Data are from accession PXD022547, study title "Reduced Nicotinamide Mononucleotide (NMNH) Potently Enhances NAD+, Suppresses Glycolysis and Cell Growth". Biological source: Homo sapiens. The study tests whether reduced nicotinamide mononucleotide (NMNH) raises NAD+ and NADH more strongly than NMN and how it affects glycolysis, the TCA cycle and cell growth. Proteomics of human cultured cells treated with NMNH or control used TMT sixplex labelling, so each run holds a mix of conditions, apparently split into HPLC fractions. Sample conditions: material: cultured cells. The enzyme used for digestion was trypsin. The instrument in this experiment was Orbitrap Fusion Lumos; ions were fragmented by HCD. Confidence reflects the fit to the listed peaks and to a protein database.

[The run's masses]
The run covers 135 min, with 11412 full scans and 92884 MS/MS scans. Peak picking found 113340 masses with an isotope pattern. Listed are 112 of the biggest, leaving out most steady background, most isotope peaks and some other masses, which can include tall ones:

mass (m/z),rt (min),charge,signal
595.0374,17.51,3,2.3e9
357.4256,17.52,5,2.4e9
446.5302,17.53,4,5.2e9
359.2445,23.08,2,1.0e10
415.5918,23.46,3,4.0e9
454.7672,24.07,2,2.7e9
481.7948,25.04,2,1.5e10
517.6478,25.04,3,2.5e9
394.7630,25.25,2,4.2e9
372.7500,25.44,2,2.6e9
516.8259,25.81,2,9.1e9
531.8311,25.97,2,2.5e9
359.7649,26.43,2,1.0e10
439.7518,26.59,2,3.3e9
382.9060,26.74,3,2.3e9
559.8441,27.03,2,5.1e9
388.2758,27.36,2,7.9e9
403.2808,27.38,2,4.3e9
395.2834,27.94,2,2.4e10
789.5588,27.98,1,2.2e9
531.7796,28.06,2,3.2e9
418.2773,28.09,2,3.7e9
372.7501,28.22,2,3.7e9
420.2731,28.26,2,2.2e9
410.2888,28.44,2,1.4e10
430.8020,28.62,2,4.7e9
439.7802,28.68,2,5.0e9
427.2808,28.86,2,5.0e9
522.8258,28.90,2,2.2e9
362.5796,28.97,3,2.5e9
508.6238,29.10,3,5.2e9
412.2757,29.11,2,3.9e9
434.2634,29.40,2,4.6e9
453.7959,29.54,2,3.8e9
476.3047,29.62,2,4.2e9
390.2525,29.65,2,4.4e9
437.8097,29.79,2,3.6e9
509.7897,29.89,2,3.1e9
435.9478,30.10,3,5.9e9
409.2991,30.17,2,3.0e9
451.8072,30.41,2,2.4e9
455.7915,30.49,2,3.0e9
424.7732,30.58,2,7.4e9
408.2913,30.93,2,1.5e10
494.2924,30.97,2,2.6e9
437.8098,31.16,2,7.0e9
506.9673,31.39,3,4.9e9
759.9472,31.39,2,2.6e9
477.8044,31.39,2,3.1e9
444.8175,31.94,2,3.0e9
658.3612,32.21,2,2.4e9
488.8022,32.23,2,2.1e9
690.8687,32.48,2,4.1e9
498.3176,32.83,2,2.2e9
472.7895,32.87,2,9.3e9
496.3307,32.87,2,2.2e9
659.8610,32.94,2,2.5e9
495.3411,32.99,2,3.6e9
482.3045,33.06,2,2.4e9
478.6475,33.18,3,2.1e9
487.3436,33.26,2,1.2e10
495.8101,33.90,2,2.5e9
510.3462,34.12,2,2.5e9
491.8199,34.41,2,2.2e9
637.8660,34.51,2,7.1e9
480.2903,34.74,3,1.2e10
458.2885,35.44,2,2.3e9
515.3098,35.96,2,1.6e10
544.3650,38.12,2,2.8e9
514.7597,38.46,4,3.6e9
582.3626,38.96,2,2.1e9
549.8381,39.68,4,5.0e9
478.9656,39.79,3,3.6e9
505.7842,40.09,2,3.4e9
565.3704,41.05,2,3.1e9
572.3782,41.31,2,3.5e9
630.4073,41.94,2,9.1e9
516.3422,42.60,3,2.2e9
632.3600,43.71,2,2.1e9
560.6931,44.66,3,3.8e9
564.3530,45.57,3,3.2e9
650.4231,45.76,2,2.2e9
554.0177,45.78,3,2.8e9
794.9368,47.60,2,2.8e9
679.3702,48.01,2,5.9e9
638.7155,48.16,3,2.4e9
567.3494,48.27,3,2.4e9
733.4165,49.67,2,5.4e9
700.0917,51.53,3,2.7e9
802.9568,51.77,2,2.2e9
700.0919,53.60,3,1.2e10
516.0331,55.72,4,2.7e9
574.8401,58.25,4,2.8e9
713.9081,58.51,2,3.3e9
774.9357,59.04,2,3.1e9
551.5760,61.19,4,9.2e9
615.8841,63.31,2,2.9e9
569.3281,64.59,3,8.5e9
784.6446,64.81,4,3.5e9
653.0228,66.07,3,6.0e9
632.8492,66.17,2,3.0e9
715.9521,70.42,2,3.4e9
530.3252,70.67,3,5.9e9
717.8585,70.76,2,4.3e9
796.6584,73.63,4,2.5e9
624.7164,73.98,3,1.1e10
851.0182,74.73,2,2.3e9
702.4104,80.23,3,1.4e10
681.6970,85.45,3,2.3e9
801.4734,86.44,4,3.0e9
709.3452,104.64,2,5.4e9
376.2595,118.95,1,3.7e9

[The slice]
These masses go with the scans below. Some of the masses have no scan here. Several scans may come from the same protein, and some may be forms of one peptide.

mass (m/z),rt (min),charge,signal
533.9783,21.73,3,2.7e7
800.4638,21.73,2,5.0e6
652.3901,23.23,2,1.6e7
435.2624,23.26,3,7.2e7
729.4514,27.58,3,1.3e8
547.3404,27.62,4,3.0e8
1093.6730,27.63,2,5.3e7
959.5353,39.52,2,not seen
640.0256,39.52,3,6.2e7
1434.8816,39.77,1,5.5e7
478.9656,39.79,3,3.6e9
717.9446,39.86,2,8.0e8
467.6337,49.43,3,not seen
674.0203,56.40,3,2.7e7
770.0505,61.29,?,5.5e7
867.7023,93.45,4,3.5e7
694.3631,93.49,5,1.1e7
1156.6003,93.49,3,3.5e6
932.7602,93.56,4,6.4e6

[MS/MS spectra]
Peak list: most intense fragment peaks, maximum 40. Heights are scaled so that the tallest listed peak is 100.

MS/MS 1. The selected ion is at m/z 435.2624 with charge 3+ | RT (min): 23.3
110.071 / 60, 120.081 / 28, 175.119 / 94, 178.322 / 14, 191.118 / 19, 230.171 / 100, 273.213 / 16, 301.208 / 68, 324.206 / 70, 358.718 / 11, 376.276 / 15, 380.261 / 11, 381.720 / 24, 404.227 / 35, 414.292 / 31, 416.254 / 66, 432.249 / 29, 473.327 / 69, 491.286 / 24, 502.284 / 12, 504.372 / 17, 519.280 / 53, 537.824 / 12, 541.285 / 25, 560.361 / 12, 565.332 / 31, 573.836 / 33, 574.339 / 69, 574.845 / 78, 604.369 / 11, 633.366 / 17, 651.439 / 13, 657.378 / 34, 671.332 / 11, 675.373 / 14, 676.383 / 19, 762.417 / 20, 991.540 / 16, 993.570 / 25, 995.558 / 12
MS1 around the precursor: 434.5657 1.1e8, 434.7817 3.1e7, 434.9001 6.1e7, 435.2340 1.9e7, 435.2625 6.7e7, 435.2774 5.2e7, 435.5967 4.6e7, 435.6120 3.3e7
Ion assignments:
- 175.119: y(1)
- 230.171: tag ion
- 273.213: a(1)
- 301.208: b(1)
- 324.206: y(3)²⁺
- 381.720: y(4)²⁺
- 414.292: b(2)
- 502.284: y(6)²⁺
- 565.332: b(6)²⁺
- 657.378: b(4)
Candidate sequences:
1) [+229.1629]-AIQN[+0.9840]K[+229.1629]DR [98%]
Source protein: SERPINE1 mRNA-binding protein 1 (SERBP1, Q8NC51)

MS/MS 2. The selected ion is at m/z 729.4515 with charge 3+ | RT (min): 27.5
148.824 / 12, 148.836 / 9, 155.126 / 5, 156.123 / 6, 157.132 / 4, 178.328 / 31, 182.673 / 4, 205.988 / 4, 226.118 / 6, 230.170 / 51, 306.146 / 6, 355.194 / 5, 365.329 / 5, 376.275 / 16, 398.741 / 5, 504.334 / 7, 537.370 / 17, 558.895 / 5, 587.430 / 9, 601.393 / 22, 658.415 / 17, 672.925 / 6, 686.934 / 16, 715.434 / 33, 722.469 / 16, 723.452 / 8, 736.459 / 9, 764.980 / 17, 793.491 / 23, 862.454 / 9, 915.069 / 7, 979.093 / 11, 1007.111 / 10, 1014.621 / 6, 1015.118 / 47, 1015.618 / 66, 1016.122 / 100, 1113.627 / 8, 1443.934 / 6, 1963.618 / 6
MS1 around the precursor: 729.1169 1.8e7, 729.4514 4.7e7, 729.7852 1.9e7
Ion assignments:
- 226.118: internal-PGA
- 230.170: tag ion
- 376.275: y(1)
- 504.334: y(3)
- 537.370: b(3)²⁺
- 587.430: b(1)
- 601.393: y(4)
- 658.415: y(5)
- 686.934: b(8)²⁺
- 715.434: y(6)
- 723.452: prec-H2O³⁺
- 736.459: b(9)²⁺
- 764.980: b(10)²⁺
- 793.491: b(11)²⁺
- 1113.627: y(12)
Candidate sequences:
1) [+229.1629]-K[+229.1629]K[+229.1629]EAGGGGVGGPGAK[+229.1629] [99%]
Source protein: SERPINE1 mRNA-binding protein 1 (SERBP1, Q8NC51)

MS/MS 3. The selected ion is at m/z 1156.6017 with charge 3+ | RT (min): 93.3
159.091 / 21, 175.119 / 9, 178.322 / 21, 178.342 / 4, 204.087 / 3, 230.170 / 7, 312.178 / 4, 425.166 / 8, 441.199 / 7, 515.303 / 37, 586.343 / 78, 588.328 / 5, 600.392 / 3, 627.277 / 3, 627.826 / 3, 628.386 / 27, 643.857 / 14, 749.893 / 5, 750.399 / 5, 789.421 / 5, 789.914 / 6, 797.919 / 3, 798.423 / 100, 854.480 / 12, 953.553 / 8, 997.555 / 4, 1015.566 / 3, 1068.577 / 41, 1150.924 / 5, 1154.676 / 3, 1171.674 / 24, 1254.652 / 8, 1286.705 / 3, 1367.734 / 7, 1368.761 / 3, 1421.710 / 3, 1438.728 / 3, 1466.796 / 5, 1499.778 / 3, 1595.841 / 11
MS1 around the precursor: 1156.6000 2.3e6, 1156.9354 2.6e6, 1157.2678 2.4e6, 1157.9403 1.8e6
Ion assignments:
- 159.091: imm W
- 175.119: y(1)
- 230.170: tag ion
- 312.178: y(2)
- 425.166: internal-DPPD
- 441.199: internal-PEVD
- 515.303: b(3)
- 586.343: y(7)²⁺
- 588.328: y(4)
- 600.392: a(4)
- 627.277: internal-PEVDW
- 628.386: b(4)
- 643.857: y(8)²⁺
- 749.893: y(10)²⁺
- 750.399: y(10)²⁺ iso1
- 789.421: y(11)-H2O²⁺
- 789.914: y(11)-NH3²⁺
- 798.423: y(11)²⁺
- 854.480: b(6)
- 953.553: b(7)
- 1068.577: b(8)
- 1150.924: prec-NH3³⁺
- 1171.674: y(7)
- 1254.652: b(9)
- 1286.705: y(8)
- 1367.734: b(10)
- 1466.796: b(11)
- 1595.841: y(11)
Candidate sequences:
1) [+229.1629]-GLDIPEVDWIVQYDPPDDPK[+229.1629]EYIHR [99%]
Source protein: ATP-dependent RNA helicase DDX18 (DDX18, Q9NVP1)

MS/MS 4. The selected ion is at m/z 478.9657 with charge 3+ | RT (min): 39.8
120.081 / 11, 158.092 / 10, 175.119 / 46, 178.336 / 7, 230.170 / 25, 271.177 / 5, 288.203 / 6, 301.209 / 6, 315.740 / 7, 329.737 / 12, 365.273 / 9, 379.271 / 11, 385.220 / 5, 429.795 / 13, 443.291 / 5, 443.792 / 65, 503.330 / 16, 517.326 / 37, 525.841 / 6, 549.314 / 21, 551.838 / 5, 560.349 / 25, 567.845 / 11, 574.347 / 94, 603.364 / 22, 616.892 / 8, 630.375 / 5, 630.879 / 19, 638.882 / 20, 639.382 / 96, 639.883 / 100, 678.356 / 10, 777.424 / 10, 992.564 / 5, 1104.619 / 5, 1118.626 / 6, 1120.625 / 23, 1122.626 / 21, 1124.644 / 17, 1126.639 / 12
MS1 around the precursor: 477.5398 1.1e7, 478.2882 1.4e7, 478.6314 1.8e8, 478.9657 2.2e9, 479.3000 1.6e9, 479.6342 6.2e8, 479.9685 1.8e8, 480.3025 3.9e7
Ion assignments:
- 120.081: imm F
- 158.092: y(1)-NH3
- 175.119: y(1)
- 230.170: tag ion
- 271.177: y(2)-NH3
- 288.203: y(2)
- 301.209: b(1)
- 329.737: b(2)²⁺
- 379.271: b(3)²⁺
- 385.220: y(3)-NH3
- 443.792: b(4)²⁺
- 517.326: b(5)²⁺
- 549.314: y(4)
- 567.845: y(7)²⁺
- 574.347: b(6)²⁺
- 678.356: y(5)
- 777.424: y(6)
Candidate sequences:
1) [+229.1629]-AK[+229.1629]VEFNIR [99%]
Source protein: SERPINE1 mRNA-binding protein 1 (SERBP1, Q8NC51)

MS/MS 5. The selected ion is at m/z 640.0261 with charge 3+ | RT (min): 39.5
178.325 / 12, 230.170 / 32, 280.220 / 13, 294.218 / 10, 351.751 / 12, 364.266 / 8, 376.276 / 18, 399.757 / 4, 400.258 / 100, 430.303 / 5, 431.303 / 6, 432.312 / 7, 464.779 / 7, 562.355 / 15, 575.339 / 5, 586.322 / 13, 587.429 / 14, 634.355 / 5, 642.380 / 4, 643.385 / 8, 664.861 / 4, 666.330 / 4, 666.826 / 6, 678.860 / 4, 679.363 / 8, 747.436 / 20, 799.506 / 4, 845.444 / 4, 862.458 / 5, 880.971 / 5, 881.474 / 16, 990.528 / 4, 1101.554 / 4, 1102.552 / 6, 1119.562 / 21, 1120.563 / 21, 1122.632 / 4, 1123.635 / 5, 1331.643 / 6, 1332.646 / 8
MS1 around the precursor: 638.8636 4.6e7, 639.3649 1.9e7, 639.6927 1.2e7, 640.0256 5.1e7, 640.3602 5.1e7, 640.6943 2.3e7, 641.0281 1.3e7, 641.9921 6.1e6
Ion assignments:
- 230.170: tag ion
- 294.218: b(1)²⁺
- 376.276: y(1)
- 400.258: b(3)²⁺
- 464.779: b(4)²⁺
- 562.355: y(2)
- 586.322: b(7)²⁺
- 587.429: b(1)
- 634.355: prec-NH3³⁺
- 666.330: y(10)²⁺
- 666.826: y(10)²⁺ iso1
- 678.860: b(9)²⁺
- 747.436: y(4)
- 799.506: b(3)
- 845.444: y(5)-NH3
- 862.458: y(5)
- 990.528: y(7)
- 1101.554: y(8)-H2O
- 1119.562: y(8)
- 1120.563: y(8) iso1
- 1331.643: y(10)
- 1332.646: y(10) iso1
Candidate sequences:
1) [+229.1629]-K[+229.1629]PN[+0.9840]EGADGQWK[+229.1629] [99%]
Source protein: SERPINE1 mRNA-binding protein 1 (SERBP1, Q8NC51)

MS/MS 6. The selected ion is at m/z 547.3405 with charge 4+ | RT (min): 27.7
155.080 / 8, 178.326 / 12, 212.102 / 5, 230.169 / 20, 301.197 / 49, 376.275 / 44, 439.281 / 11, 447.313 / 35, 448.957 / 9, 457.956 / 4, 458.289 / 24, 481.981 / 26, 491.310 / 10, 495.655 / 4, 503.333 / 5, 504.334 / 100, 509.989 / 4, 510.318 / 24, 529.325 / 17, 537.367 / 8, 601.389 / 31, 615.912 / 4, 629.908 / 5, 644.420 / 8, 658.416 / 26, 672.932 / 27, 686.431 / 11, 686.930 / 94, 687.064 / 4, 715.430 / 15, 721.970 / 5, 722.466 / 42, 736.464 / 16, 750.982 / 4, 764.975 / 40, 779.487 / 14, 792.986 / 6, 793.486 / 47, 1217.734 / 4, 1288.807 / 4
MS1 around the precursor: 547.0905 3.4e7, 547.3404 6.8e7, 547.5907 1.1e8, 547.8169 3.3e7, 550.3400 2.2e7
The same neutral mass as scan 2, in a different charge state and at about the same time. The peaks in common include that scan's b(8)²⁺, b(9)²⁺, b(10)²⁺, b(11)²⁺, y(1), y(3), y(4) and y(6).
Ion assignments:
- 155.080: internal-GP
- 212.102: internal-GGP
- 230.169: tag ion
- 301.197: y(4)²⁺
- 376.275: y(1)
- 439.281: b(7)³⁺
- 447.313: y(2)
- 458.289: b(8)³⁺
- 491.310: b(9)³⁺
- 504.334: y(3)
- 510.318: b(10)³⁺
- 529.325: b(11)³⁺
- 537.367: b(3)²⁺
- 601.389: y(4)
- 629.908: b(6)²⁺
- 686.930: b(8)²⁺
- 715.430: y(6)
- 736.464: b(9)²⁺
- 764.975: b(10)²⁺
- 793.486: b(11)²⁺
Candidate sequences:
1) [+229.1629]-K[+229.1629]K[+229.1629]EAGGGGVGGPGAK[+229.1629] [99%]
Source protein: SERPINE1 mRNA-binding protein 1 (SERBP1, Q8NC51)

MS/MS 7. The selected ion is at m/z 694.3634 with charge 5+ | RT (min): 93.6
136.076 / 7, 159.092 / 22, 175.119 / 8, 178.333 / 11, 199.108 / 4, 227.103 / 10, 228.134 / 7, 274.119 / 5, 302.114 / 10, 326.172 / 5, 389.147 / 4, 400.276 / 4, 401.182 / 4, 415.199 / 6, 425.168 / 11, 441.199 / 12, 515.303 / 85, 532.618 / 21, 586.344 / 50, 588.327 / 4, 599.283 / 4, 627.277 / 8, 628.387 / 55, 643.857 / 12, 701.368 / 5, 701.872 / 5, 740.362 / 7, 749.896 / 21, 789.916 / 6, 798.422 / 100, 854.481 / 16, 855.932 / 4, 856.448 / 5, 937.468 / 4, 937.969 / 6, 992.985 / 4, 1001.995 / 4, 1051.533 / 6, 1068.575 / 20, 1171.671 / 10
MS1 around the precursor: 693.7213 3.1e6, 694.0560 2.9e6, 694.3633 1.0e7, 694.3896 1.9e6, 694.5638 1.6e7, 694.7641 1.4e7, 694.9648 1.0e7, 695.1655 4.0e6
The same neutral mass as scan 3, at another charge and at about the same time. The peaks in common include scan 3's b(8), y(1), y(4), y(7), y(7)²⁺, y(8)²⁺, y(10)²⁺ and y(11)²⁺.
Ion assignments:
- 136.076: imm Y
- 159.092: imm W
- 175.119: y(1)
- 199.108: internal-PE-CO
- 227.103: internal-PE
- 228.134: internal-VQ
- 274.119: internal-DW-CO
- 302.114: internal-DW
- 326.172: internal-DIP
- 400.276: b(2)
- 401.182: internal-VDW
- 415.199: internal-DWI
- 425.168: internal-DPPD
- 441.199: internal-PEVD
- 515.303: b(3)
- 532.618: y(11)³⁺
- 586.344: y(7)²⁺
- 588.327: y(4)
- 627.277: internal-PEVDW
- 628.387: b(4)
- 643.857: y(8)²⁺
- 701.368: y(9)²⁺
- 701.872: y(9)²⁺ iso1
- 740.362: internal-PEVDWI
- 749.896: y(10)²⁺
- 789.916: y(11)-NH3²⁺
- 798.422: y(11)²⁺
- 854.481: b(6)
- 855.932: y(12)²⁺
- 937.468: y(13)²⁺
- 937.969: y(13)²⁺ iso1
- 992.985: y(14)-NH3²⁺
- 1068.575: b(8)
- 1171.671: y(7)
Candidate sequences:
1) [+229.1629]-GLDIPEVDWIVQYDPPDDPK[+229.1629]EYIHR [99%]
Source protein: ATP-dependent RNA helicase DDX18 (DDX18, Q9NVP1)

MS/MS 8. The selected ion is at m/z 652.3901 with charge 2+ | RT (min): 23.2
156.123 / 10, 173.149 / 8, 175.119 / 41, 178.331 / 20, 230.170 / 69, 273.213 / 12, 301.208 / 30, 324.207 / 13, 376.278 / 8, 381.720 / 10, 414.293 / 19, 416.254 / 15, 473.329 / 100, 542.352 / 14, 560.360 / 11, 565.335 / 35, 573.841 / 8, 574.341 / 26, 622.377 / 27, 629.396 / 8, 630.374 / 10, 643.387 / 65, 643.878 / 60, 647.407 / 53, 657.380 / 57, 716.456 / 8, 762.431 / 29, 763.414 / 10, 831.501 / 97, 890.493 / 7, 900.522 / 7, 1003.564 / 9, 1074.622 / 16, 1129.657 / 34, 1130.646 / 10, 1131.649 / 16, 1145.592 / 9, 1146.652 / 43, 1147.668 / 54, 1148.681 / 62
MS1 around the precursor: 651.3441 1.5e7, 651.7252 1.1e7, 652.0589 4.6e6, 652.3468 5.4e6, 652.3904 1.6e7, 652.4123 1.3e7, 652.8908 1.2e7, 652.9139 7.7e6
The same neutral mass as scan 1, in a different charge state and at about the same time. Shared peaks include scan 1's b(1), b(2), b(4), b(6)²⁺, y(1) and y(4)²⁺.
Ion assignments:
- 175.119: y(1)
- 230.170: tag ion
- 273.213: a(1)
- 301.208: b(1)
- 381.720: y(4)²⁺
- 414.293: b(2)
- 542.352: b(3)
- 565.335: b(6)²⁺
- 629.396: y(3)-H2O
- 630.374: y(3)-NH3
- 643.387: prec-H2O²⁺
- 643.878: prec-NH3²⁺
- 647.407: y(3)
- 657.380: b(4)
- 762.431: y(4)
- 890.493: y(5)
- 1003.564: y(6)
- 1129.657: b(6)
Candidate sequences:
1) [+229.1629]-AIQN[+0.9840]K[+229.1629]DR [98%]
Source protein: SERPINE1 mRNA-binding protein 1 (SERBP1, Q8NC51)

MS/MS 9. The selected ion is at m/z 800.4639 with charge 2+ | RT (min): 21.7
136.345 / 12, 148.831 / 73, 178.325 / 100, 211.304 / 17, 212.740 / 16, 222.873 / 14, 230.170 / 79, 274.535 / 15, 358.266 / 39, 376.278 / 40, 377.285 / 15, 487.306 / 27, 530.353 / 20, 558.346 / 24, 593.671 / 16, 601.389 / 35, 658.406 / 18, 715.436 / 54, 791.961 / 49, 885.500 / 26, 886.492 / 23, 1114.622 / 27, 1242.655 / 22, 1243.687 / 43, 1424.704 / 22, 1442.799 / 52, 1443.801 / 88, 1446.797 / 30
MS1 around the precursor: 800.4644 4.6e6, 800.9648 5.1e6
Compared with scan 2, the neutral mass is about 586.42 Da lighter. The peaks in common include that scan's y(1), y(4), y(5) and y(6).
Ion assignments:
- 230.170: tag ion
- 358.266: y(1)-H2O
- 376.278: y(1)
- 487.306: b(2)
- 530.353: a(3)
- 558.346: b(3)
- 601.389: y(4)
- 658.406: y(5)
- 715.436: y(6)
- 791.961: prec-NH3²⁺
- 885.500: b(8)
- 1242.655: y(13)
Candidate sequences:
1) K[+229.1629]EAGGGGVGGPGAK[+229.1629] [90%]
2) [+229.1629]-KEAGGGGVGGPGAK[+229.1629] [5%]
The fragments leave the site open.
Source protein: SERPINE1 mRNA-binding protein 1 (SERBP1, Q8NC51)

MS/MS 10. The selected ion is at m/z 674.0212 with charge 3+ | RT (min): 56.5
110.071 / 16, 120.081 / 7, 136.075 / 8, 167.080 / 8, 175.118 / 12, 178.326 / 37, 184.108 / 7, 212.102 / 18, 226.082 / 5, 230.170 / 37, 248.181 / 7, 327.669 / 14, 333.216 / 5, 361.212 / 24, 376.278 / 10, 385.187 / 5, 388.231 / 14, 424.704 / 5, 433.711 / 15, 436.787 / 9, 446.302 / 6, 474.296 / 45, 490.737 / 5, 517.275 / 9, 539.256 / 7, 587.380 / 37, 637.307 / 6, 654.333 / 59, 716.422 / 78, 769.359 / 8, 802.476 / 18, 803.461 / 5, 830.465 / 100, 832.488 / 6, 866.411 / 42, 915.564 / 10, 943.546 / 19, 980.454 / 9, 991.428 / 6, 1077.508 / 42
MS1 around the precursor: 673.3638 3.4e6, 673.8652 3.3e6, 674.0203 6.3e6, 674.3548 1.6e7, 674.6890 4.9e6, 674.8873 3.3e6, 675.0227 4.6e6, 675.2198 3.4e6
Ion assignments:
- 110.071: imm H
- 175.118: y(1)
- 184.108: internal-PN-CO
- 212.102: internal-PN
- 230.170: tag ion
- 327.669: y(5)²⁺
- 333.216: a(1)
- 361.212: b(1)
- 385.187: y(6)²⁺
- 388.231: y(3)
- 424.704: y(7)-H2O²⁺
- 433.711: y(7)²⁺
- 446.302: a(2)
- 474.296: b(2)
- 490.737: y(8)²⁺
- 517.275: y(4)
- 539.256: y(9)²⁺
- 587.380: b(3)
- 637.307: y(5)-NH3
- 654.333: y(5)
- 716.422: b(4)
- 769.359: y(6)
- 830.465: b(5)
- 866.411: y(7)
- 943.546: b(6)
- 980.454: y(8)
- 1077.508: y(9)
Candidate sequences:
1) [+229.1629]-MILENIPNPDHEVNR [99%]
Source protein: N-alpha-acetyltransferase 35, NatC auxiliary subunit (NAA35, Q5VZE5)

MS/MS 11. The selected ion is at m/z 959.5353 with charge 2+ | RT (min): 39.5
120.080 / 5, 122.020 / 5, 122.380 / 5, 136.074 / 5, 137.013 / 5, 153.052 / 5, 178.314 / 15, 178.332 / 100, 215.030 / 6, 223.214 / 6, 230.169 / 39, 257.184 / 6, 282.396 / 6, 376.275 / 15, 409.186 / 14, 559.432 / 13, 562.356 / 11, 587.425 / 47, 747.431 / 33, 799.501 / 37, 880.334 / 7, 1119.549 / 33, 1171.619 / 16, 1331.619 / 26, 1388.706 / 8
Same neutral mass as scan 5, in a different charge state and at about the same time. Recurring here: that scan's b(1), b(3), y(1), y(2), y(4), y(8) and y(10).
Ion assignments:
- 230.169: tag ion
- 376.275: y(1)
- 559.432: a(1)
- 562.356: y(2)
- 587.425: b(1)
- 747.431: y(4)
- 799.501: b(3)
- 1119.549: y(8)
- 1171.619: b(7)
- 1331.619: y(10)
Candidate sequences:
1) [+229.1629]-K[+229.1629]PN[+0.9840]EGADGQWK[+229.1629] [99%]
Source protein: SERPINE1 mRNA-binding protein 1 (SERBP1, Q8NC51)

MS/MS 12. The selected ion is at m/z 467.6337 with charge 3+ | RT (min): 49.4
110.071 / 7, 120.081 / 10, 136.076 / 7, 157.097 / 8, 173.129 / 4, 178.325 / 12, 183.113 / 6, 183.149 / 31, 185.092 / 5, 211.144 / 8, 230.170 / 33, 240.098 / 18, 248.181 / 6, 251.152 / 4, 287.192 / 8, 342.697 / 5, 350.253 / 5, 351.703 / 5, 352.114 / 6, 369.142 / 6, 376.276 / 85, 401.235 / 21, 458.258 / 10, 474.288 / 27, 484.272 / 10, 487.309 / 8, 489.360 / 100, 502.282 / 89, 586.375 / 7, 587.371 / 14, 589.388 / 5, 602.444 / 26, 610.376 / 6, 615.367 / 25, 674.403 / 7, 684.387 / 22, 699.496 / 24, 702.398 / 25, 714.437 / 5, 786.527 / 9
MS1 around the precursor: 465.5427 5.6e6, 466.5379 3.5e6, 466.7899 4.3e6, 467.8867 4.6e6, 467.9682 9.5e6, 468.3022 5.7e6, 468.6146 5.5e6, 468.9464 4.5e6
Ion assignments:
- 157.097: internal-SP-CO
- 183.149: internal-PI-CO
- 185.092: internal-SP
- 211.144: internal-PI
- 230.170: tag ion
- 287.192: b(1)
- 350.253: y(4)²⁺
- 376.276: y(1)
- 401.235: b(2)
- 474.288: a(3)
- 484.272: b(3)-H2O
- 489.360: y(2)
- 502.282: b(3)
- 587.371: a(4)
- 602.444: y(3)
- 615.367: b(4)
- 674.403: a(5)
- 684.387: b(5)-H2O
- 699.496: y(4)
- 702.398: b(5)
- 786.527: y(5)
Candidate sequences:
1) [+229.1629]-GNTISPIIK[+229.1629] [99%]
Source protein: Amidophosphoribosyltransferase (PPAT, Q06203)

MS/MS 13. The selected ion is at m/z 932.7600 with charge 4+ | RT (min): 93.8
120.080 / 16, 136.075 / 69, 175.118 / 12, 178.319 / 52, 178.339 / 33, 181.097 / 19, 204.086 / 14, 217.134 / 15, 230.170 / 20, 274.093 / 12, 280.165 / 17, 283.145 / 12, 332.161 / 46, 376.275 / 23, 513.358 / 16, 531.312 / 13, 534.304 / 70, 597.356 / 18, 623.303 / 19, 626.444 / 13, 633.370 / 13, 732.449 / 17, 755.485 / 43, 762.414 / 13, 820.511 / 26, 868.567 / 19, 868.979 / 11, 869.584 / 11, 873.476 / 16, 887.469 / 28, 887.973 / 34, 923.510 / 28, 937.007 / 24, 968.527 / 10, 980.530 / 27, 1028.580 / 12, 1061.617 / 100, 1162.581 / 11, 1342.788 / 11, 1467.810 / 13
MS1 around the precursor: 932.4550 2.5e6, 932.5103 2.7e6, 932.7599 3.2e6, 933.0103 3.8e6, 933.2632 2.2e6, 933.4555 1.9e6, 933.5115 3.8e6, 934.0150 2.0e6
Ion assignments: no ion series assigned
Candidate sequences: not identified

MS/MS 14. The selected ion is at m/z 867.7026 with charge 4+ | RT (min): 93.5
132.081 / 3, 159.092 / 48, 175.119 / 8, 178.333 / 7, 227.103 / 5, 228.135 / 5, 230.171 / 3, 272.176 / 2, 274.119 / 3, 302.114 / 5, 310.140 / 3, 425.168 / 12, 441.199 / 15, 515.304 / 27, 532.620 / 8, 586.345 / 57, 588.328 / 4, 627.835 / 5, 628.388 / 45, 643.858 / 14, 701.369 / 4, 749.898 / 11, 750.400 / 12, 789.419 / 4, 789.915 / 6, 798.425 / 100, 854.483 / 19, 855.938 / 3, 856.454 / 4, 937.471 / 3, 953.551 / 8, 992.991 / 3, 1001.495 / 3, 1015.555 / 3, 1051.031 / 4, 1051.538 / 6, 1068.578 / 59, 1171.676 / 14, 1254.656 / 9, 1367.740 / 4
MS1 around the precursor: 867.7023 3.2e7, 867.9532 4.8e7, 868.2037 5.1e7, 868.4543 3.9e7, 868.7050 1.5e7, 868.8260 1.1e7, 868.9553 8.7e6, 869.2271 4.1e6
Same neutral mass as scan 7, in a different charge state and at about the same time. Recurring here: scan 7's y(7)²⁺, y(8)²⁺, y(9)²⁺, y(10)²⁺, y(11)²⁺, y(11)³⁺, y(12)²⁺ and y(13)²⁺.
Ion assignments:
- 159.092: imm W
- 175.119: y(1)
- 227.103: internal-PE
- 228.135: internal-VQ
- 230.171: tag ion
- 274.119: internal-DW-CO
- 302.114: internal-DW
- 310.140: internal-DPP
- 425.168: internal-DPPD
- 441.199: internal-PEVD
- 515.304: b(3)
- 532.620: y(11)³⁺
- 586.345: y(7)²⁺
- 588.328: y(4)
- 628.388: b(4)
- 643.858: y(8)²⁺
- 701.369: y(9)²⁺
- 749.898: y(10)²⁺
- 750.400: y(10)²⁺ iso1
- 789.419: y(11)-H2O²⁺
- 789.915: y(11)-NH3²⁺
- 798.425: y(11)²⁺
- 854.483: b(6)
- 855.938: y(12)²⁺
- 937.471: y(13)²⁺
- 953.551: b(7)
- 992.991: y(14)-NH3²⁺
- 1001.495: y(14)²⁺
- 1051.031: y(15)²⁺
- 1051.538: y(15)²⁺ iso1
- 1068.578: b(8)
- 1171.676: y(7)
- 1254.656: b(9)
- 1367.740: b(10)
Candidate sequences:
1) [+229.1629]-GLDIPEVDWIVQYDPPDDPK[+229.1629]EYIHR [99%]
Source protein: ATP-dependent RNA helicase DDX18 (DDX18, Q9NVP1)

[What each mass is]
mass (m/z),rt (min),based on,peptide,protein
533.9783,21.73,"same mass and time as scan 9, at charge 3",K[+229.1629]EAGGGGVGGPGAK[+229.1629] (site uncertain),SERBP1
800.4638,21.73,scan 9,K[+229.1629]EAGGGGVGGPGAK[+229.1629] (site uncertain),SERBP1
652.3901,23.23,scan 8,[+229.1629]-AIQN[+0.9840]K[+229.1629]DR,SERBP1
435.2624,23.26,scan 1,[+229.1629]-AIQN[+0.9840]K[+229.1629]DR,SERBP1
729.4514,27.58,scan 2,[+229.1629]-K[+229.1629]K[+229.1629]EAGGGGVGGPGAK[+229.1629],SERBP1
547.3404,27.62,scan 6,[+229.1629]-K[+229.1629]K[+229.1629]EAGGGGVGGPGAK[+229.1629],SERBP1
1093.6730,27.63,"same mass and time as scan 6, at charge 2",[+229.1629]-K[+229.1629]K[+229.1629]EAGGGGVGGPGAK[+229.1629],SERBP1
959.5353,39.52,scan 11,[+229.1629]-K[+229.1629]PN[+0.9840]EGADGQWK[+229.1629],SERBP1
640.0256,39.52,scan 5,[+229.1629]-K[+229.1629]PN[+0.9840]EGADGQWK[+229.1629],SERBP1
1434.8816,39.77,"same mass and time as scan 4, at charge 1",[+229.1629]-AK[+229.1629]VEFNIR,SERBP1
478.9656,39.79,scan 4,[+229.1629]-AK[+229.1629]VEFNIR,SERBP1
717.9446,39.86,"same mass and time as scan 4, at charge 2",[+229.1629]-AK[+229.1629]VEFNIR,SERBP1
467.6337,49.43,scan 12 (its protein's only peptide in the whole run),[+229.1629]-GNTISPIIK[+229.1629],PPAT (rests on one peptide)
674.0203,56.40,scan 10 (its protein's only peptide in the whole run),[+229.1629]-MILENIPNPDHEVNR,NAA35 (rests on one peptide)
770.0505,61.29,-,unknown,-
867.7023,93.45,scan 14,[+229.1629]-GLDIPEVDWIVQYDPPDDPK[+229.1629]EYIHR,DDX18
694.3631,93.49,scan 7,[+229.1629]-GLDIPEVDWIVQYDPPDDPK[+229.1629]EYIHR,DDX18
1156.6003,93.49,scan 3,[+229.1629]-GLDIPEVDWIVQYDPPDDPK[+229.1629]EYIHR,DDX18
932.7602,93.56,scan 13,unknown,-

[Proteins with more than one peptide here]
- Scans 1, 2, 4, 5, 6, 8, 9 and 11: 5 peptides of SERPINE1 mRNA-binding protein 1 (SERBP1, Q8NC51). These scans cover residues 38-52 and 295-320 of its 408 residues.